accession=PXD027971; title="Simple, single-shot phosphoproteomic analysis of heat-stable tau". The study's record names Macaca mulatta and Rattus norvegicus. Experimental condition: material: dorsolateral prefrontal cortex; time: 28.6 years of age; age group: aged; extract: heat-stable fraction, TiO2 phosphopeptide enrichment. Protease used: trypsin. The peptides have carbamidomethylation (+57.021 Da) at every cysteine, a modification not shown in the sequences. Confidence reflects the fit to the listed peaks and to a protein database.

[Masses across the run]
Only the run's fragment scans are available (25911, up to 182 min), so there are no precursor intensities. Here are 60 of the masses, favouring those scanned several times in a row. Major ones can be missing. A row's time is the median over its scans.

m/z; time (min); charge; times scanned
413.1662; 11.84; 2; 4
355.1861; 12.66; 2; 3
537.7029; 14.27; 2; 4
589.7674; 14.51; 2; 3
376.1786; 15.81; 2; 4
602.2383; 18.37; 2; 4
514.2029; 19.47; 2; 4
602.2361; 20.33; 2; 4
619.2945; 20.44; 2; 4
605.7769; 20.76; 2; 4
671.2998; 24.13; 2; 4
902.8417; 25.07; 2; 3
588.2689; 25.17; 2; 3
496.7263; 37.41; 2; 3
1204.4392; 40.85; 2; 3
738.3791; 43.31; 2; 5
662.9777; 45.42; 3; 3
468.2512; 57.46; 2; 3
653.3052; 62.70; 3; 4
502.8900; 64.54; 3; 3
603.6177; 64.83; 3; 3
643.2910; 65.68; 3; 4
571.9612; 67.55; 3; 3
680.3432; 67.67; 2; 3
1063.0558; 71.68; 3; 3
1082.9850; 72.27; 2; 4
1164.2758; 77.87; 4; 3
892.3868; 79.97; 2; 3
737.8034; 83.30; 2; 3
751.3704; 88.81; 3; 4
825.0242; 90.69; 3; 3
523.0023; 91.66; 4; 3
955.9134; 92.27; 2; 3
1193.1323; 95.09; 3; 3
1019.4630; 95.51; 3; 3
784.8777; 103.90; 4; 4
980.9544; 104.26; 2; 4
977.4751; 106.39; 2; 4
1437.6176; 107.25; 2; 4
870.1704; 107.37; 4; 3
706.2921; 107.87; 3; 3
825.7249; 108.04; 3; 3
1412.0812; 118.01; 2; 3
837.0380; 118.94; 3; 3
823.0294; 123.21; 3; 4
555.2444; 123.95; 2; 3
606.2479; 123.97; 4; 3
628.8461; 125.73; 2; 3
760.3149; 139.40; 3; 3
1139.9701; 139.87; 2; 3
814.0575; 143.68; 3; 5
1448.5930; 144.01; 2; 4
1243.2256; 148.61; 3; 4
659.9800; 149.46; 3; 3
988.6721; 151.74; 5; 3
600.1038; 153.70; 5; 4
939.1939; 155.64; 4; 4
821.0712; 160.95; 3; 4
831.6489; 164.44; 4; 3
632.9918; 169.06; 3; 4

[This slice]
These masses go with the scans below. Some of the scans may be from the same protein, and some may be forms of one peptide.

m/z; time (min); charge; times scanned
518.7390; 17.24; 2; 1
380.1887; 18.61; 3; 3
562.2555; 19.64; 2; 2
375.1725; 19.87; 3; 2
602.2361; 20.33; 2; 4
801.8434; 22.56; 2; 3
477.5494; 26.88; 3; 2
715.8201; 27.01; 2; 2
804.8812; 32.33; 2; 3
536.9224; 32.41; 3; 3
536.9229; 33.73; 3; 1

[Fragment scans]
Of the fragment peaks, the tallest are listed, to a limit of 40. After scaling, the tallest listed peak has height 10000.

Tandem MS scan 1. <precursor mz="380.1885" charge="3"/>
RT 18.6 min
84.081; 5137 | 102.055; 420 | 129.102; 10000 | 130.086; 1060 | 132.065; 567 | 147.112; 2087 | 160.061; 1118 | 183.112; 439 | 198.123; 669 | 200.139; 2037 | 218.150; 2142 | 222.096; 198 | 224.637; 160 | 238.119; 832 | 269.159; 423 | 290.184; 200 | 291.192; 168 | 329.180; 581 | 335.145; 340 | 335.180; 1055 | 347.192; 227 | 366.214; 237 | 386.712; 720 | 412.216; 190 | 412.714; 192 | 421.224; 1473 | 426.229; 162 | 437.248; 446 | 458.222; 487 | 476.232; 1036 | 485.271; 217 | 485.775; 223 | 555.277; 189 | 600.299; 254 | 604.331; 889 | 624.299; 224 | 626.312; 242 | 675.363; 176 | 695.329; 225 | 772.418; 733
Interpretation: AKS[Phospho]PAKEEAK
Reliability: 99%
What each peak is:
84.081; 5137 "imm(K-NH3)" | 102.055; 420 "imm(E)" | 129.102; 10000 "y1-H2O+" | 130.086; 1060 "y1-NH3+" | 132.065; 567 "none" | 147.112; 2087 "y1+" | 160.061; 1118 "none" | 183.112; 439 "b2-NH3+" | 198.123; 669 "none" | 200.139; 2037 "b2+" | 218.150; 2142 "y2+" | 222.096; 198 "none" | 224.637; 160 "none" | 238.119; 832 "none" | 269.159; 423 "b3-H3PO4+" | 290.184; 200 "none" | 291.192; 168 "none" | 329.180; 581 "y3-H2O+" | 335.145; 340 "none" | 335.180; 1055 "none" | 347.192; 227 "y3+" | 366.214; 237 "b4-H3PO4+" | 386.712; 720 "y7++" | 412.216; 190 "b8-H3PO4++" | 412.714; 192 "b8-H3PO4++ isotope" | 421.224; 1473 "y8-H3PO4++" | 426.229; 162 "none" | 437.248; 446 "b5-H3PO4+" | 458.222; 487 "y4-H2O+" | 476.232; 1036 "y4+" | 485.271; 217 "y9-H3PO4++" | 485.775; 223 "y9-H3PO4++ isotope" | 555.277; 189 "int(PAKEE)" | 600.299; 254 "none" | 604.331; 889 "y5+" | 624.299; 224 "none" | 626.312; 242 "int(PAKEEA)" | 675.363; 176 "y6+" | 695.329; 225 "none" | 772.418; 733 "y7+"

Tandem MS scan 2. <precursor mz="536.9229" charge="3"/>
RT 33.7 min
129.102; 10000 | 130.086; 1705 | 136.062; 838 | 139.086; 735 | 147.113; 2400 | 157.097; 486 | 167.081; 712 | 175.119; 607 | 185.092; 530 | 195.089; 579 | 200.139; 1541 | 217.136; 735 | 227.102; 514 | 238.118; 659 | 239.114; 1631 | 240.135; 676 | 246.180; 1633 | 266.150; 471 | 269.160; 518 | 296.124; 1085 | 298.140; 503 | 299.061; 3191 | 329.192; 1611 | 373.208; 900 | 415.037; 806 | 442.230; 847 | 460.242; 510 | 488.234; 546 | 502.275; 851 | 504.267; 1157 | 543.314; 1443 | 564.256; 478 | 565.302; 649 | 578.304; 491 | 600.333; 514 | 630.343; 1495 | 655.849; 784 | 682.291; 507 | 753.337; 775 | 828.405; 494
Interpretation: S[Phospho]PEKEEAKSPAEVK
Reliability: 98%
What each peak is:
129.102; 10000 "y1-H2O+" | 130.086; 1705 "y1-NH3+" | 136.062; 838 "none" | 139.086; 735 "none" | 147.113; 2400 "y1+" | 157.097; 486 "none" | 167.081; 712 "b2-H3PO4+" | 175.119; 607 "none" | 185.092; 530 "none" | 195.089; 579 "none" | 200.139; 1541 "none" | 217.136; 735 "none" | 227.102; 514 "none" | 238.118; 659 "none" | 239.114; 1631 "none" | 240.135; 676 "none" | 246.180; 1633 "y2+" | 266.150; 471 "none" | 269.160; 518 "none" | 296.124; 1085 "b3-H3PO4+" | 298.140; 503 "int(PAE)" | 299.061; 3191 "none" | 329.192; 1611 "none" | 373.208; 900 "none" | 415.037; 806 "none" | 442.230; 847 "none" | 460.242; 510 "none" | 488.234; 546 "none" | 502.275; 851 "none" | 504.267; 1157 "parent-H3PO4+++" | 543.314; 1443 "y5+" | 564.256; 478 "none" | 565.302; 649 "none" | 578.304; 491 "none" | 600.333; 514 "none" | 630.343; 1495 "y6+" | 655.849; 784 "none" | 682.291; 507 "b12++" | 753.337; 775 "b7-H3PO4+" | 828.405; 494 "none"

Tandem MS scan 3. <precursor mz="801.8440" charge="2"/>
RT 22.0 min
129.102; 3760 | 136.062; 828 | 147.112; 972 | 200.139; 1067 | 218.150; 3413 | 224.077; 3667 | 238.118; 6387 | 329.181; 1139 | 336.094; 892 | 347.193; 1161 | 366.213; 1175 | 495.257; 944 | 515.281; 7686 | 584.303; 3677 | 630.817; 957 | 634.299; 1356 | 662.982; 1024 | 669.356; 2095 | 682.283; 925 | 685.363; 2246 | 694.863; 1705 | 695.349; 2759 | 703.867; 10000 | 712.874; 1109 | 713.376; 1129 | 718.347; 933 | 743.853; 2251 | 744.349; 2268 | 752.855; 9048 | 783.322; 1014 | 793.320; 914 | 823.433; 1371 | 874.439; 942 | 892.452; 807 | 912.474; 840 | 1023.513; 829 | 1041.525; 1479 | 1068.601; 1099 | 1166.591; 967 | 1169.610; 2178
Interpretation: S[Phospho]PAKEEAKS[Phospho]PAEAK
Reliability: 99%
What each peak is:
129.102; 3760 "y1-H2O+" | 136.062; 828 "none" | 147.112; 972 "y1+" | 200.139; 1067 "y2-H2O+" | 218.150; 3413 "y2+" | 224.077; 3667 "none" | 238.118; 6387 "b3-H3PO4+" | 329.181; 1139 "y3-H2O+" | 336.094; 892 "b3+" | 347.193; 1161 "y3+" | 366.213; 1175 "b4-H3PO4+" | 495.257; 944 "b5-H3PO4+" | 515.281; 7686 "y5+" | 584.303; 3677 "y6-H3PO4+" | 630.817; 957 "none" | 634.299; 1356 "y11++" | 662.982; 1024 "none" | 669.356; 2095 "y13-H3PO4++" | 682.283; 925 "y6+" | 685.363; 2246 "none" | 694.863; 1705 "none" | 695.349; 2759 "none" | 703.867; 10000 "none" | 712.874; 1109 "none" | 713.376; 1129 "none" | 718.347; 933 "y13++" | 743.853; 2251 "none" | 744.349; 2268 "none" | 752.855; 9048 "parent-H3PO4++" | 783.322; 1014 "none" | 793.320; 914 "b7+" | 823.433; 1371 "b8-H3PO4+" | 874.439; 942 "none" | 892.452; 807 "none" | 912.474; 840 "y9-H3PO4+" | 1023.513; 829 "none" | 1041.525; 1479 "y10-H3PO4+" | 1068.601; 1099 "none" | 1166.591; 967 "none" | 1169.610; 2178 "y11-H3PO4+"

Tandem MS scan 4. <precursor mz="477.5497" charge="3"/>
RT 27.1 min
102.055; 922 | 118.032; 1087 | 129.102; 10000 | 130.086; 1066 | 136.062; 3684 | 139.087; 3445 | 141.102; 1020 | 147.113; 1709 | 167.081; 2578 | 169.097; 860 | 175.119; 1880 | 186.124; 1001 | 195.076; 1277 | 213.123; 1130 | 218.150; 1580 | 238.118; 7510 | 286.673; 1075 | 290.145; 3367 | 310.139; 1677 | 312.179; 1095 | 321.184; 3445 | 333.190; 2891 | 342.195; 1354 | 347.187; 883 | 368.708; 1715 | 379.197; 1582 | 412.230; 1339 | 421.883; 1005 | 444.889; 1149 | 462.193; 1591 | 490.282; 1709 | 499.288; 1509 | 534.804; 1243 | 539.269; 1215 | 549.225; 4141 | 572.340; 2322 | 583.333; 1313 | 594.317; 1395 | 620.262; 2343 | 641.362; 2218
Interpretation: S[Phospho]PAEVKS[Phospho]PEKAK
Reliability: 99%
What each peak is:
102.055; 922 "imm(E)" | 118.032; 1087 "none" | 129.102; 10000 "y1-H2O+" | 130.086; 1066 "y1-NH3+" | 136.062; 3684 "none" | 139.087; 3445 "none" | 141.102; 1020 "none" | 147.113; 1709 "y1+" | 167.081; 2578 "b2-H3PO4+" | 169.097; 860 "none" | 175.119; 1880 "none" | 186.124; 1001 "none" | 195.076; 1277 "none" | 213.123; 1130 "none" | 218.150; 1580 "y2+" | 238.118; 7510 "b3-H3PO4+" | 286.673; 1075 "y5++" | 290.145; 3367 "none" | 310.139; 1677 "none" | 312.179; 1095 "none" | 321.184; 3445 "y6-H3PO4++" | 333.190; 2891 "none" | 342.195; 1354 "none" | 347.187; 883 "none" | 368.708; 1715 "none" | 379.197; 1582 "none" | 412.230; 1339 "none" | 421.883; 1005 "y11+++" | 444.889; 1149 "parent-H3PO4+++" | 462.193; 1591 "none" | 490.282; 1709 "none" | 499.288; 1509 "y9-H3PO4++" | 534.804; 1243 "y10-H3PO4++" | 539.269; 1215 "y9-H2O++" | 549.225; 4141 "none" | 572.340; 2322 "y5+" | 583.333; 1313 "y11-H3PO4++" | 594.317; 1395 "b6-H3PO4+" | 620.262; 2343 "none" | 641.362; 2218 "y6-H3PO4+"

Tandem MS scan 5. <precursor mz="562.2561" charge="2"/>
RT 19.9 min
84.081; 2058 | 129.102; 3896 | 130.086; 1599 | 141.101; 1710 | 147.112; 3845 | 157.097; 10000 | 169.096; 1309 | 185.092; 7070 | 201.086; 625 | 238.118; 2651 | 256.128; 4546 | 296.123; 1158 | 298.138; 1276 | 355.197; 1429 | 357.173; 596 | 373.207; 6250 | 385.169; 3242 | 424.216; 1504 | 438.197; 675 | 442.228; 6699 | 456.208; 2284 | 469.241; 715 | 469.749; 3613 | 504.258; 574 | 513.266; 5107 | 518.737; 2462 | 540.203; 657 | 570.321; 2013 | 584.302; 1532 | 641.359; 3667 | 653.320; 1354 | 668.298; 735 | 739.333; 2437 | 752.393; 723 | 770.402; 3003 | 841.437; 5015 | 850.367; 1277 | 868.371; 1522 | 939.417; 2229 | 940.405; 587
Interpretation: SPAEAKS[Phospho]PEK
Reliability: 99%
What each peak is:
84.081; 2058 "imm(K-NH3)" | 129.102; 3896 "y1-H2O+" | 130.086; 1599 "y1-NH3+" | 141.101; 1710 "int(PA-CO)" | 147.112; 3845 "y1+" | 157.097; 10000 "a2+" | 169.096; 1309 "int(PA)" | 185.092; 7070 "b2+" | 201.086; 625 "int(AE)" | 238.118; 2651 "b3-H2O+" | 256.128; 4546 "b3+" | 296.123; 1158 "none" | 298.138; 1276 "int(PAE)" | 355.197; 1429 "y3-H2O+" | 357.173; 596 "a4+" | 373.207; 6250 "y3+" | 385.169; 3242 "b4+" | 424.216; 1504 "none" | 438.197; 675 "b5-H2O+" | 442.228; 6699 "y4-H3PO4+" | 456.208; 2284 "b5+" | 469.241; 715 "none" | 469.749; 3613 "y9-H3PO4++" | 504.258; 574 "none" | 513.266; 5107 "parent-H3PO4++" | 518.737; 2462 "y9++" | 540.203; 657 "y4+" | 570.321; 2013 "y5-H3PO4+" | 584.302; 1532 "b6+" | 641.359; 3667 "y6-H3PO4+" | 653.320; 1354 "b7-H3PO4+" | 668.298; 735 "y5+" | 739.333; 2437 "y6+" | 752.393; 723 "none" | 770.402; 3003 "y7-H3PO4+" | 841.437; 5015 "y8-H3PO4+" | 850.367; 1277 "y7-H2O+" | 868.371; 1522 "y7+" | 939.417; 2229 "y8+" | 940.405; 587 "none"

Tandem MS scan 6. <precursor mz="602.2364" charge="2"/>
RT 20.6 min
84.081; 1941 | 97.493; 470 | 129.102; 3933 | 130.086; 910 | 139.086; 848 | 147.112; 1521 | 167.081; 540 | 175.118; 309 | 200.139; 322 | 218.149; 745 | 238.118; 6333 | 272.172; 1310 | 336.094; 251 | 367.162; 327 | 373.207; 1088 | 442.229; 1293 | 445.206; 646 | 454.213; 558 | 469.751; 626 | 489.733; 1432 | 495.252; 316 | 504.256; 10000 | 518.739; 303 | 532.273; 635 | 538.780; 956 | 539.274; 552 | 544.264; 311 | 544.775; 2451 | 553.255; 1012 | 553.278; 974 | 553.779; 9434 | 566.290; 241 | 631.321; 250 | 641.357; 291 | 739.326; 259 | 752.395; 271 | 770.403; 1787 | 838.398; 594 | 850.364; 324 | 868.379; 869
Against scan 5, this peptide measures about 79.96 Da heavier. Shared peaks include scan 5's y1+, y3+, y7+ and y9++. Shifted by that mass: scan 5's b3+ to 336.094.
Interpretation: S[Phospho]PAEAKS[Phospho]PEK
Reliability: 99%
What each peak is:
84.081; 1941 "imm(K-NH3)" | 97.493; 470 "none" | 129.102; 3933 "y1-H2O+" | 130.086; 910 "y1-NH3+" | 139.086; 848 "none" | 147.112; 1521 "y1+" | 167.081; 540 "b2-H3PO4+" | 175.118; 309 "none" | 200.139; 322 "none" | 218.149; 745 "none" | 238.118; 6333 "b3-H3PO4+" | 272.172; 1310 "none" | 336.094; 251 "b3+" | 367.162; 327 "b4-H3PO4+" | 373.207; 1088 "y3+" | 442.229; 1293 "y4-H3PO4+" | 445.206; 646 "none" | 454.213; 558 "none" | 469.751; 626 "y9-H3PO4++" | 489.733; 1432 "none" | 495.252; 316 "none" | 504.256; 10000 "none" | 518.739; 303 "y9++" | 532.273; 635 "none" | 538.780; 956 "none" | 539.274; 552 "none" | 544.264; 311 "none" | 544.775; 2451 "none" | 553.255; 1012 "none" | 553.278; 974 "none" | 553.779; 9434 "none" | 566.290; 241 "b6-H3PO4+" | 631.321; 250 "none" | 641.357; 291 "y6-H3PO4+" | 739.326; 259 "none" | 752.395; 271 "none" | 770.403; 1787 "y7-H3PO4+" | 838.398; 594 "none" | 850.364; 324 "y7-H2O+" | 868.379; 869 "y7+"

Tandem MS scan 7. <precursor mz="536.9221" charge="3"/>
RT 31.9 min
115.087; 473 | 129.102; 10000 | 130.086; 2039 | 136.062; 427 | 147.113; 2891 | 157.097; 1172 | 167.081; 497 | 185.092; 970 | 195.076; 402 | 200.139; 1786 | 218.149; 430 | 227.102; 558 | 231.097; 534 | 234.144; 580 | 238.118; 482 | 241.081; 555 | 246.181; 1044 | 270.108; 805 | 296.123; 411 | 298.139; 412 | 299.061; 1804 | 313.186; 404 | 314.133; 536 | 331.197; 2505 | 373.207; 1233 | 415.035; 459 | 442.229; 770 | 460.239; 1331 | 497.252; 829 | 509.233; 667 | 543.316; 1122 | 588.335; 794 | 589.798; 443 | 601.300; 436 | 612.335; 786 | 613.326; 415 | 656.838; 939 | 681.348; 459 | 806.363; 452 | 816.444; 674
Interpretation: EEAKS[Phospho]PAEVKSPEK
Reliability: 60%
Competing matches: SPEKEEAKS[Phospho]PAEVK (30%)
The fragments do not clearly separate these candidates.
What each peak is for the leading candidate:
115.087; 473 "none" | 129.102; 10000 "y1-H2O+" | 130.086; 2039 "y1-NH3+" | 136.062; 427 "none" | 147.113; 2891 "y1+" | 157.097; 1172 "none" | 167.081; 497 "none" | 185.092; 970 "none" | 195.076; 402 "none" | 200.139; 1786 "none" | 218.149; 430 "none" | 227.102; 558 "none" | 231.097; 534 "a2+" | 234.144; 580 "none" | 238.118; 482 "none" | 241.081; 555 "b2-H2O+" | 246.181; 1044 "none" | 270.108; 805 "none" | 296.123; 411 "int(SPE-H2O)" | 298.139; 412 "int(PAE)" | 299.061; 1804 "none" | 313.186; 404 "int(KSP)" | 314.133; 536 "int(SPE)" | 331.197; 2505 "none" | 373.207; 1233 "y3+" | 415.035; 459 "none" | 442.229; 770 "y4-H2O+" | 460.239; 1331 "y4+" | 497.252; 829 "none" | 509.233; 667 "none" | 543.316; 1122 "none" | 588.335; 794 "y5+" | 589.798; 443 "none" | 601.300; 436 "none" | 612.335; 786 "int(PAEVKS)" | 613.326; 415 "none" | 656.838; 939 "none" | 681.348; 459 "none" | 806.363; 452 "none" | 816.444; 674 "y7+"

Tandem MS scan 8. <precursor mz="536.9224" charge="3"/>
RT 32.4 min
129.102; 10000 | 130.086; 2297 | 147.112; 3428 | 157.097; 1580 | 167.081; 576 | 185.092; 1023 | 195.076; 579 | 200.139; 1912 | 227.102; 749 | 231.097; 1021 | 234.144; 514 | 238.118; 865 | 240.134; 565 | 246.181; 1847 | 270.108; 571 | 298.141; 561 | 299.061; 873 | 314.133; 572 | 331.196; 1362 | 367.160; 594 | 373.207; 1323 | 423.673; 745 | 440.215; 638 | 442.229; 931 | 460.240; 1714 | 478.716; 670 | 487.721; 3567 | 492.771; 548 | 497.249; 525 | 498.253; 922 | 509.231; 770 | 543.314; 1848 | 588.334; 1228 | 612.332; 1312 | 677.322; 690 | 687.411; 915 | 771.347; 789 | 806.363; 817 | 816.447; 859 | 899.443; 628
The same precursor as scan 2. A modification may sit on another residue here, which would move the fragments between the two sites. The peaks in common include scan 2's y1+, y2+ and y5+.
Interpretation: SPEKEEAKS[Phospho]PAEVK
Reliability: 50%
Competing matches: EEAKS[Phospho]PAEVKSPEK (35%)
The fragments do not clearly separate these candidates.
What each peak is for the leading candidate:
129.102; 10000 "y1-H2O+" | 130.086; 2297 "y1-NH3+" | 147.112; 3428 "y1+" | 157.097; 1580 "a2+" | 167.081; 576 "b2-H2O+" | 185.092; 1023 "b2+" | 195.076; 579 "none" | 200.139; 1912 "none" | 227.102; 749 "none" | 231.097; 1021 "none" | 234.144; 514 "none" | 238.118; 865 "none" | 240.134; 565 "none" | 246.181; 1847 "y2+" | 270.108; 571 "none" | 298.141; 561 "int(PAE)" | 299.061; 873 "none" | 314.133; 572 "b3+" | 331.196; 1362 "none" | 367.160; 594 "none" | 373.207; 1323 "none" | 423.673; 745 "none" | 440.215; 638 "none" | 442.229; 931 "b4+" | 460.240; 1714 "none" | 478.716; 670 "none" | 487.721; 3567 "none" | 492.771; 548 "none" | 497.249; 525 "none" | 498.253; 922 "none" | 509.231; 770 "none" | 543.314; 1848 "y5+" | 588.334; 1228 "none" | 612.332; 1312 "y6-H3PO4+" | 677.322; 690 "none" | 687.411; 915 "none" | 771.347; 789 "b7+" | 806.363; 817 "none" | 816.447; 859 "none" | 899.443; 628 "b8+"

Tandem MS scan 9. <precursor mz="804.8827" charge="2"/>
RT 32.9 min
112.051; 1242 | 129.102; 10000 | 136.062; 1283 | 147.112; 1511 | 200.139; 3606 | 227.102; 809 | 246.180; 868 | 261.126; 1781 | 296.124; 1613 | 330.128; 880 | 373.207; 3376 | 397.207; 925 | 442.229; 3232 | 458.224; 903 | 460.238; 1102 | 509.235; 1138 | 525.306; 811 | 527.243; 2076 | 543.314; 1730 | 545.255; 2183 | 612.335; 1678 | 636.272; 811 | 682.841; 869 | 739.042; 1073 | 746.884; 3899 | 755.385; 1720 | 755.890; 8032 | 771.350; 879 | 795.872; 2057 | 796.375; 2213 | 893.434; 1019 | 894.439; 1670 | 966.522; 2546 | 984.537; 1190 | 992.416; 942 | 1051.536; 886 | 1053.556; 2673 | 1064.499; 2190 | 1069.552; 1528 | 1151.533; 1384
Interpretation: EEAKSPAEVKS[Phospho]PEK
Reliability: 90%
What each peak is:
112.051; 1242 "none" | 129.102; 10000 "y1-H2O+" | 136.062; 1283 "none" | 147.112; 1511 "y1+" | 200.139; 3606 "int(AK)" | 227.102; 809 "int(PE)" | 246.180; 868 "none" | 261.126; 1781 "none" | 296.124; 1613 "none" | 330.128; 880 "b3+" | 373.207; 3376 "y3+" | 397.207; 925 "int(PAEV)" | 442.229; 3232 "y4-H3PO4+" | 458.224; 903 "b4+" | 460.238; 1102 "none" | 509.235; 1138 "none" | 525.306; 811 "int(PAEVK)" | 527.243; 2076 "b5-H2O+" | 543.314; 1730 "none" | 545.255; 2183 "b5+" | 612.335; 1678 "none" | 636.272; 811 "none" | 682.841; 869 "b13-H3PO4++" | 739.042; 1073 "none" | 746.884; 3899 "none" | 755.385; 1720 "none" | 755.890; 8032 "parent-H3PO4++" | 771.350; 879 "none" | 795.872; 2057 "parent-H2O++" | 796.375; 2213 "parent-H2O++ isotope" | 893.434; 1019 "none" | 894.439; 1670 "none" | 966.522; 2546 "y9-H3PO4+" | 984.537; 1190 "none" | 992.416; 942 "none" | 1051.536; 886 "b10-H2O+" | 1053.556; 2673 "y10-H3PO4+" | 1064.499; 2190 "y9+" | 1069.552; 1528 "b10+" | 1151.533; 1384 "y10+"

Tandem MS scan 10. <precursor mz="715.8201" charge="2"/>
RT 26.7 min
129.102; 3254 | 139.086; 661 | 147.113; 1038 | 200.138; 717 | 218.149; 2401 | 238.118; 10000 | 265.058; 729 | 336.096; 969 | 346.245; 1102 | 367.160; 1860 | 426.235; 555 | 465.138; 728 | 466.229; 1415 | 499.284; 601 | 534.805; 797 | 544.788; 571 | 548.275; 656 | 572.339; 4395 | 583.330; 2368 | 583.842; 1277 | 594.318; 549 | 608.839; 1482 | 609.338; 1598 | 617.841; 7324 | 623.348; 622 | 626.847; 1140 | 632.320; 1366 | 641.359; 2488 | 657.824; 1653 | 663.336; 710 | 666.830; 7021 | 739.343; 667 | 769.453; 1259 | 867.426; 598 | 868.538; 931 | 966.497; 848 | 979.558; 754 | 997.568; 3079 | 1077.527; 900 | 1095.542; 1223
Same neutral mass as scan 4, at another charge and at about the same time. Shared peaks include scan 4's y1+, y2+ and y5+.
Interpretation: S[Phospho]PAEVKS[Phospho]PEKAK
Reliability: 99%
What each peak is:
129.102; 3254 "y1-H2O+" | 139.086; 661 "none" | 147.113; 1038 "y1+" | 200.138; 717 "y2-H2O+" | 218.149; 2401 "y2+" | 238.118; 10000 "b3-H3PO4+" | 265.058; 729 "b2+" | 336.096; 969 "b3+" | 346.245; 1102 "y3+" | 367.160; 1860 "b4-H3PO4+" | 426.235; 555 "int(PEKA)" | 465.138; 728 "b4+" | 466.229; 1415 "b5-H3PO4+" | 499.284; 601 "y9-H3PO4++" | 534.805; 797 "y10-H3PO4++" | 544.788; 571 "none" | 548.275; 656 "y9++" | 572.339; 4395 "y5+" | 583.330; 2368 "y11-H3PO4++" | 583.842; 1277 "none" | 594.318; 549 "none" | 608.839; 1482 "none" | 609.338; 1598 "none" | 617.841; 7324 "none" | 623.348; 622 "none" | 626.847; 1140 "none" | 632.320; 1366 "y11++" | 641.359; 2488 "y6-H3PO4+" | 657.824; 1653 "none" | 663.336; 710 "none" | 666.830; 7021 "parent-H3PO4++" | 739.343; 667 "y6+" | 769.453; 1259 "y7-H3PO4+" | 867.426; 598 "y7+" | 868.538; 931 "none" | 966.497; 848 "y8+" | 979.558; 754 "none" | 997.568; 3079 "y9-H3PO4+" | 1077.527; 900 "y9-H2O+" | 1095.542; 1223 "y9+"

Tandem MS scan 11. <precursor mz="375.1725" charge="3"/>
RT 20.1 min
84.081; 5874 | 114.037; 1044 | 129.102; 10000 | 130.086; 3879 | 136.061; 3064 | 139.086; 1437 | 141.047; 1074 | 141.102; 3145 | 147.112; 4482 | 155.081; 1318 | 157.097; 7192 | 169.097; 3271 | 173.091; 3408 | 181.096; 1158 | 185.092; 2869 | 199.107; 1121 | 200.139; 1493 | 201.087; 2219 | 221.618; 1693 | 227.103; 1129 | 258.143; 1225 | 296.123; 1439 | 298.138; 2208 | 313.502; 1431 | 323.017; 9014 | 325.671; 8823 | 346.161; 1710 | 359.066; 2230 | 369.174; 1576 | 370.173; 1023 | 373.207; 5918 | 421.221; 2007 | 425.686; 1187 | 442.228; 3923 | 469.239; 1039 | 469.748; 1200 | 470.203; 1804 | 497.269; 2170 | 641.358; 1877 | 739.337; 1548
The same neutral mass as scan 5, in a different charge state and at about the same time. Shared peaks include that scan's b2+, y1+, y3+ and y6+.
Interpretation: SPAEAKS[Phospho]PEK
Reliability: 99%
What each peak is:
84.081; 5874 "imm(K-NH3)" | 114.037; 1044 "none" | 129.102; 10000 "y1-H2O+" | 130.086; 3879 "y1-NH3+" | 136.061; 3064 "none" | 139.086; 1437 "none" | 141.047; 1074 "none" | 141.102; 3145 "none" | 147.112; 4482 "y1+" | 155.081; 1318 "none" | 157.097; 7192 "a2+" | 169.097; 3271 "none" | 173.091; 3408 "none" | 181.096; 1158 "none" | 185.092; 2869 "b2+" | 199.107; 1121 "none" | 200.139; 1493 "none" | 201.087; 2219 "none" | 221.618; 1693 "y4-H3PO4++" | 227.103; 1129 "none" | 258.143; 1225 "y2-H2O+" | 296.123; 1439 "none" | 298.138; 2208 "int(PAE)" | 313.502; 1431 "none" | 323.017; 9014 "none" | 325.671; 8823 "none" | 346.161; 1710 "y9+++" | 359.066; 2230 "none" | 369.174; 1576 "int(PAEA)" | 370.173; 1023 "y6++" | 373.207; 5918 "y3+" | 421.221; 2007 "y8-H3PO4++" | 425.686; 1187 "y7-H2O++" | 442.228; 3923 "y4-H3PO4+" | 469.239; 1039 "none" | 469.748; 1200 "y9-H3PO4++" | 470.203; 1804 "none" | 497.269; 2170 "int(PAEAK)" | 641.358; 1877 "y6-H3PO4+" | 739.337; 1548 "y6+"

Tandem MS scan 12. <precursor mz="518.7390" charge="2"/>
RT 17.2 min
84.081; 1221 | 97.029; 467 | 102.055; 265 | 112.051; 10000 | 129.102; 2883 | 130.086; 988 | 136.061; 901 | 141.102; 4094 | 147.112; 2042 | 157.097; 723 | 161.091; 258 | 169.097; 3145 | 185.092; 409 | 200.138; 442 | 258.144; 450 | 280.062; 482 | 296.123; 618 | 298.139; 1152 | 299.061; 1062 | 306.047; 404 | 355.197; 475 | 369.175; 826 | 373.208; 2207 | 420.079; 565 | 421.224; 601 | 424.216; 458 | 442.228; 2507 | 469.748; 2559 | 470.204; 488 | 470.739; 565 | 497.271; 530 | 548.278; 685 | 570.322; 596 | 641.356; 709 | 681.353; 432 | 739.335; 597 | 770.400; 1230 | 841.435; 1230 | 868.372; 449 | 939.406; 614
Compared with scan 11, this peptide measures about 87.03 Da lighter. Recurring here: scan 11's y1+, y3+ and y6+.
Interpretation: PAEAKS[Phospho]PEK
Reliability: 99%
What each peak is:
84.081; 1221 "imm(K-NH3)" | 97.029; 467 "none" | 102.055; 265 "imm(E)" | 112.051; 10000 "none" | 129.102; 2883 "y1-H2O+" | 130.086; 988 "y1-NH3+" | 136.061; 901 "none" | 141.102; 4094 "a2+" | 147.112; 2042 "y1+" | 157.097; 723 "none" | 161.091; 258 "none" | 169.097; 3145 "b2+" | 185.092; 409 "none" | 200.138; 442 "int(AK)" | 258.144; 450 "y2-H2O+" | 280.062; 482 "none" | 296.123; 618 "none" | 298.139; 1152 "b3+" | 299.061; 1062 "none" | 306.047; 404 "none" | 355.197; 475 "y3-H2O+" | 369.175; 826 "b4+" | 373.208; 2207 "y3+" | 420.079; 565 "none" | 421.224; 601 "y8-H3PO4++" | 424.216; 458 "none" | 442.228; 2507 "y4-H3PO4+" | 469.748; 2559 "parent-H3PO4++" | 470.204; 488 "none" | 470.739; 565 "none" | 497.271; 530 "b5+" | 548.278; 685 "none" | 570.322; 596 "y5-H3PO4+" | 641.356; 709 "y6-H3PO4+" | 681.353; 432 "none" | 739.335; 597 "y6+" | 770.400; 1230 "y7-H3PO4+" | 841.435; 1230 "y8-H3PO4+" | 868.372; 449 "y7+" | 939.406; 614 "y8+"

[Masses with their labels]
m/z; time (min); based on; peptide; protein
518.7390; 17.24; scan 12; PAEAKS[Phospho]PEK; NEFH
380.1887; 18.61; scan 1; AKS[Phospho]PAKEEAK; NEFH
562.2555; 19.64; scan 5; SPAEAKS[Phospho]PEK; NEFH
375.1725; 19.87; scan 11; SPAEAKS[Phospho]PEK; NEFH
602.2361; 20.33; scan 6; S[Phospho]PAEAKS[Phospho]PEK; NEFH
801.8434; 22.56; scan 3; S[Phospho]PAKEEAKS[Phospho]PAEAK; NEFH
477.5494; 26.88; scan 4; S[Phospho]PAEVKS[Phospho]PEKAK; NEFH
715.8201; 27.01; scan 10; S[Phospho]PAEVKS[Phospho]PEKAK; NEFH
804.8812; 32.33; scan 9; EEAKSPAEVKS[Phospho]PEK; NEFH
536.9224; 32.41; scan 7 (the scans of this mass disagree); EEAKS[Phospho]PAEVKSPEK (uncertain); NEFH, if the peptide is right
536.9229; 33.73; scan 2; S[Phospho]PEKEEAKSPAEVK; NEFH

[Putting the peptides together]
- Scans 1, 2, 3, 4, 5, 6, 9, 10, 11 and 12: 7 peptides of Neurofilament heavy polypeptide (NEFH, A0A5F7ZGF5). These scans cover residues 526-565 of its 1017 residues. Scans 7 and 8 may belong here too.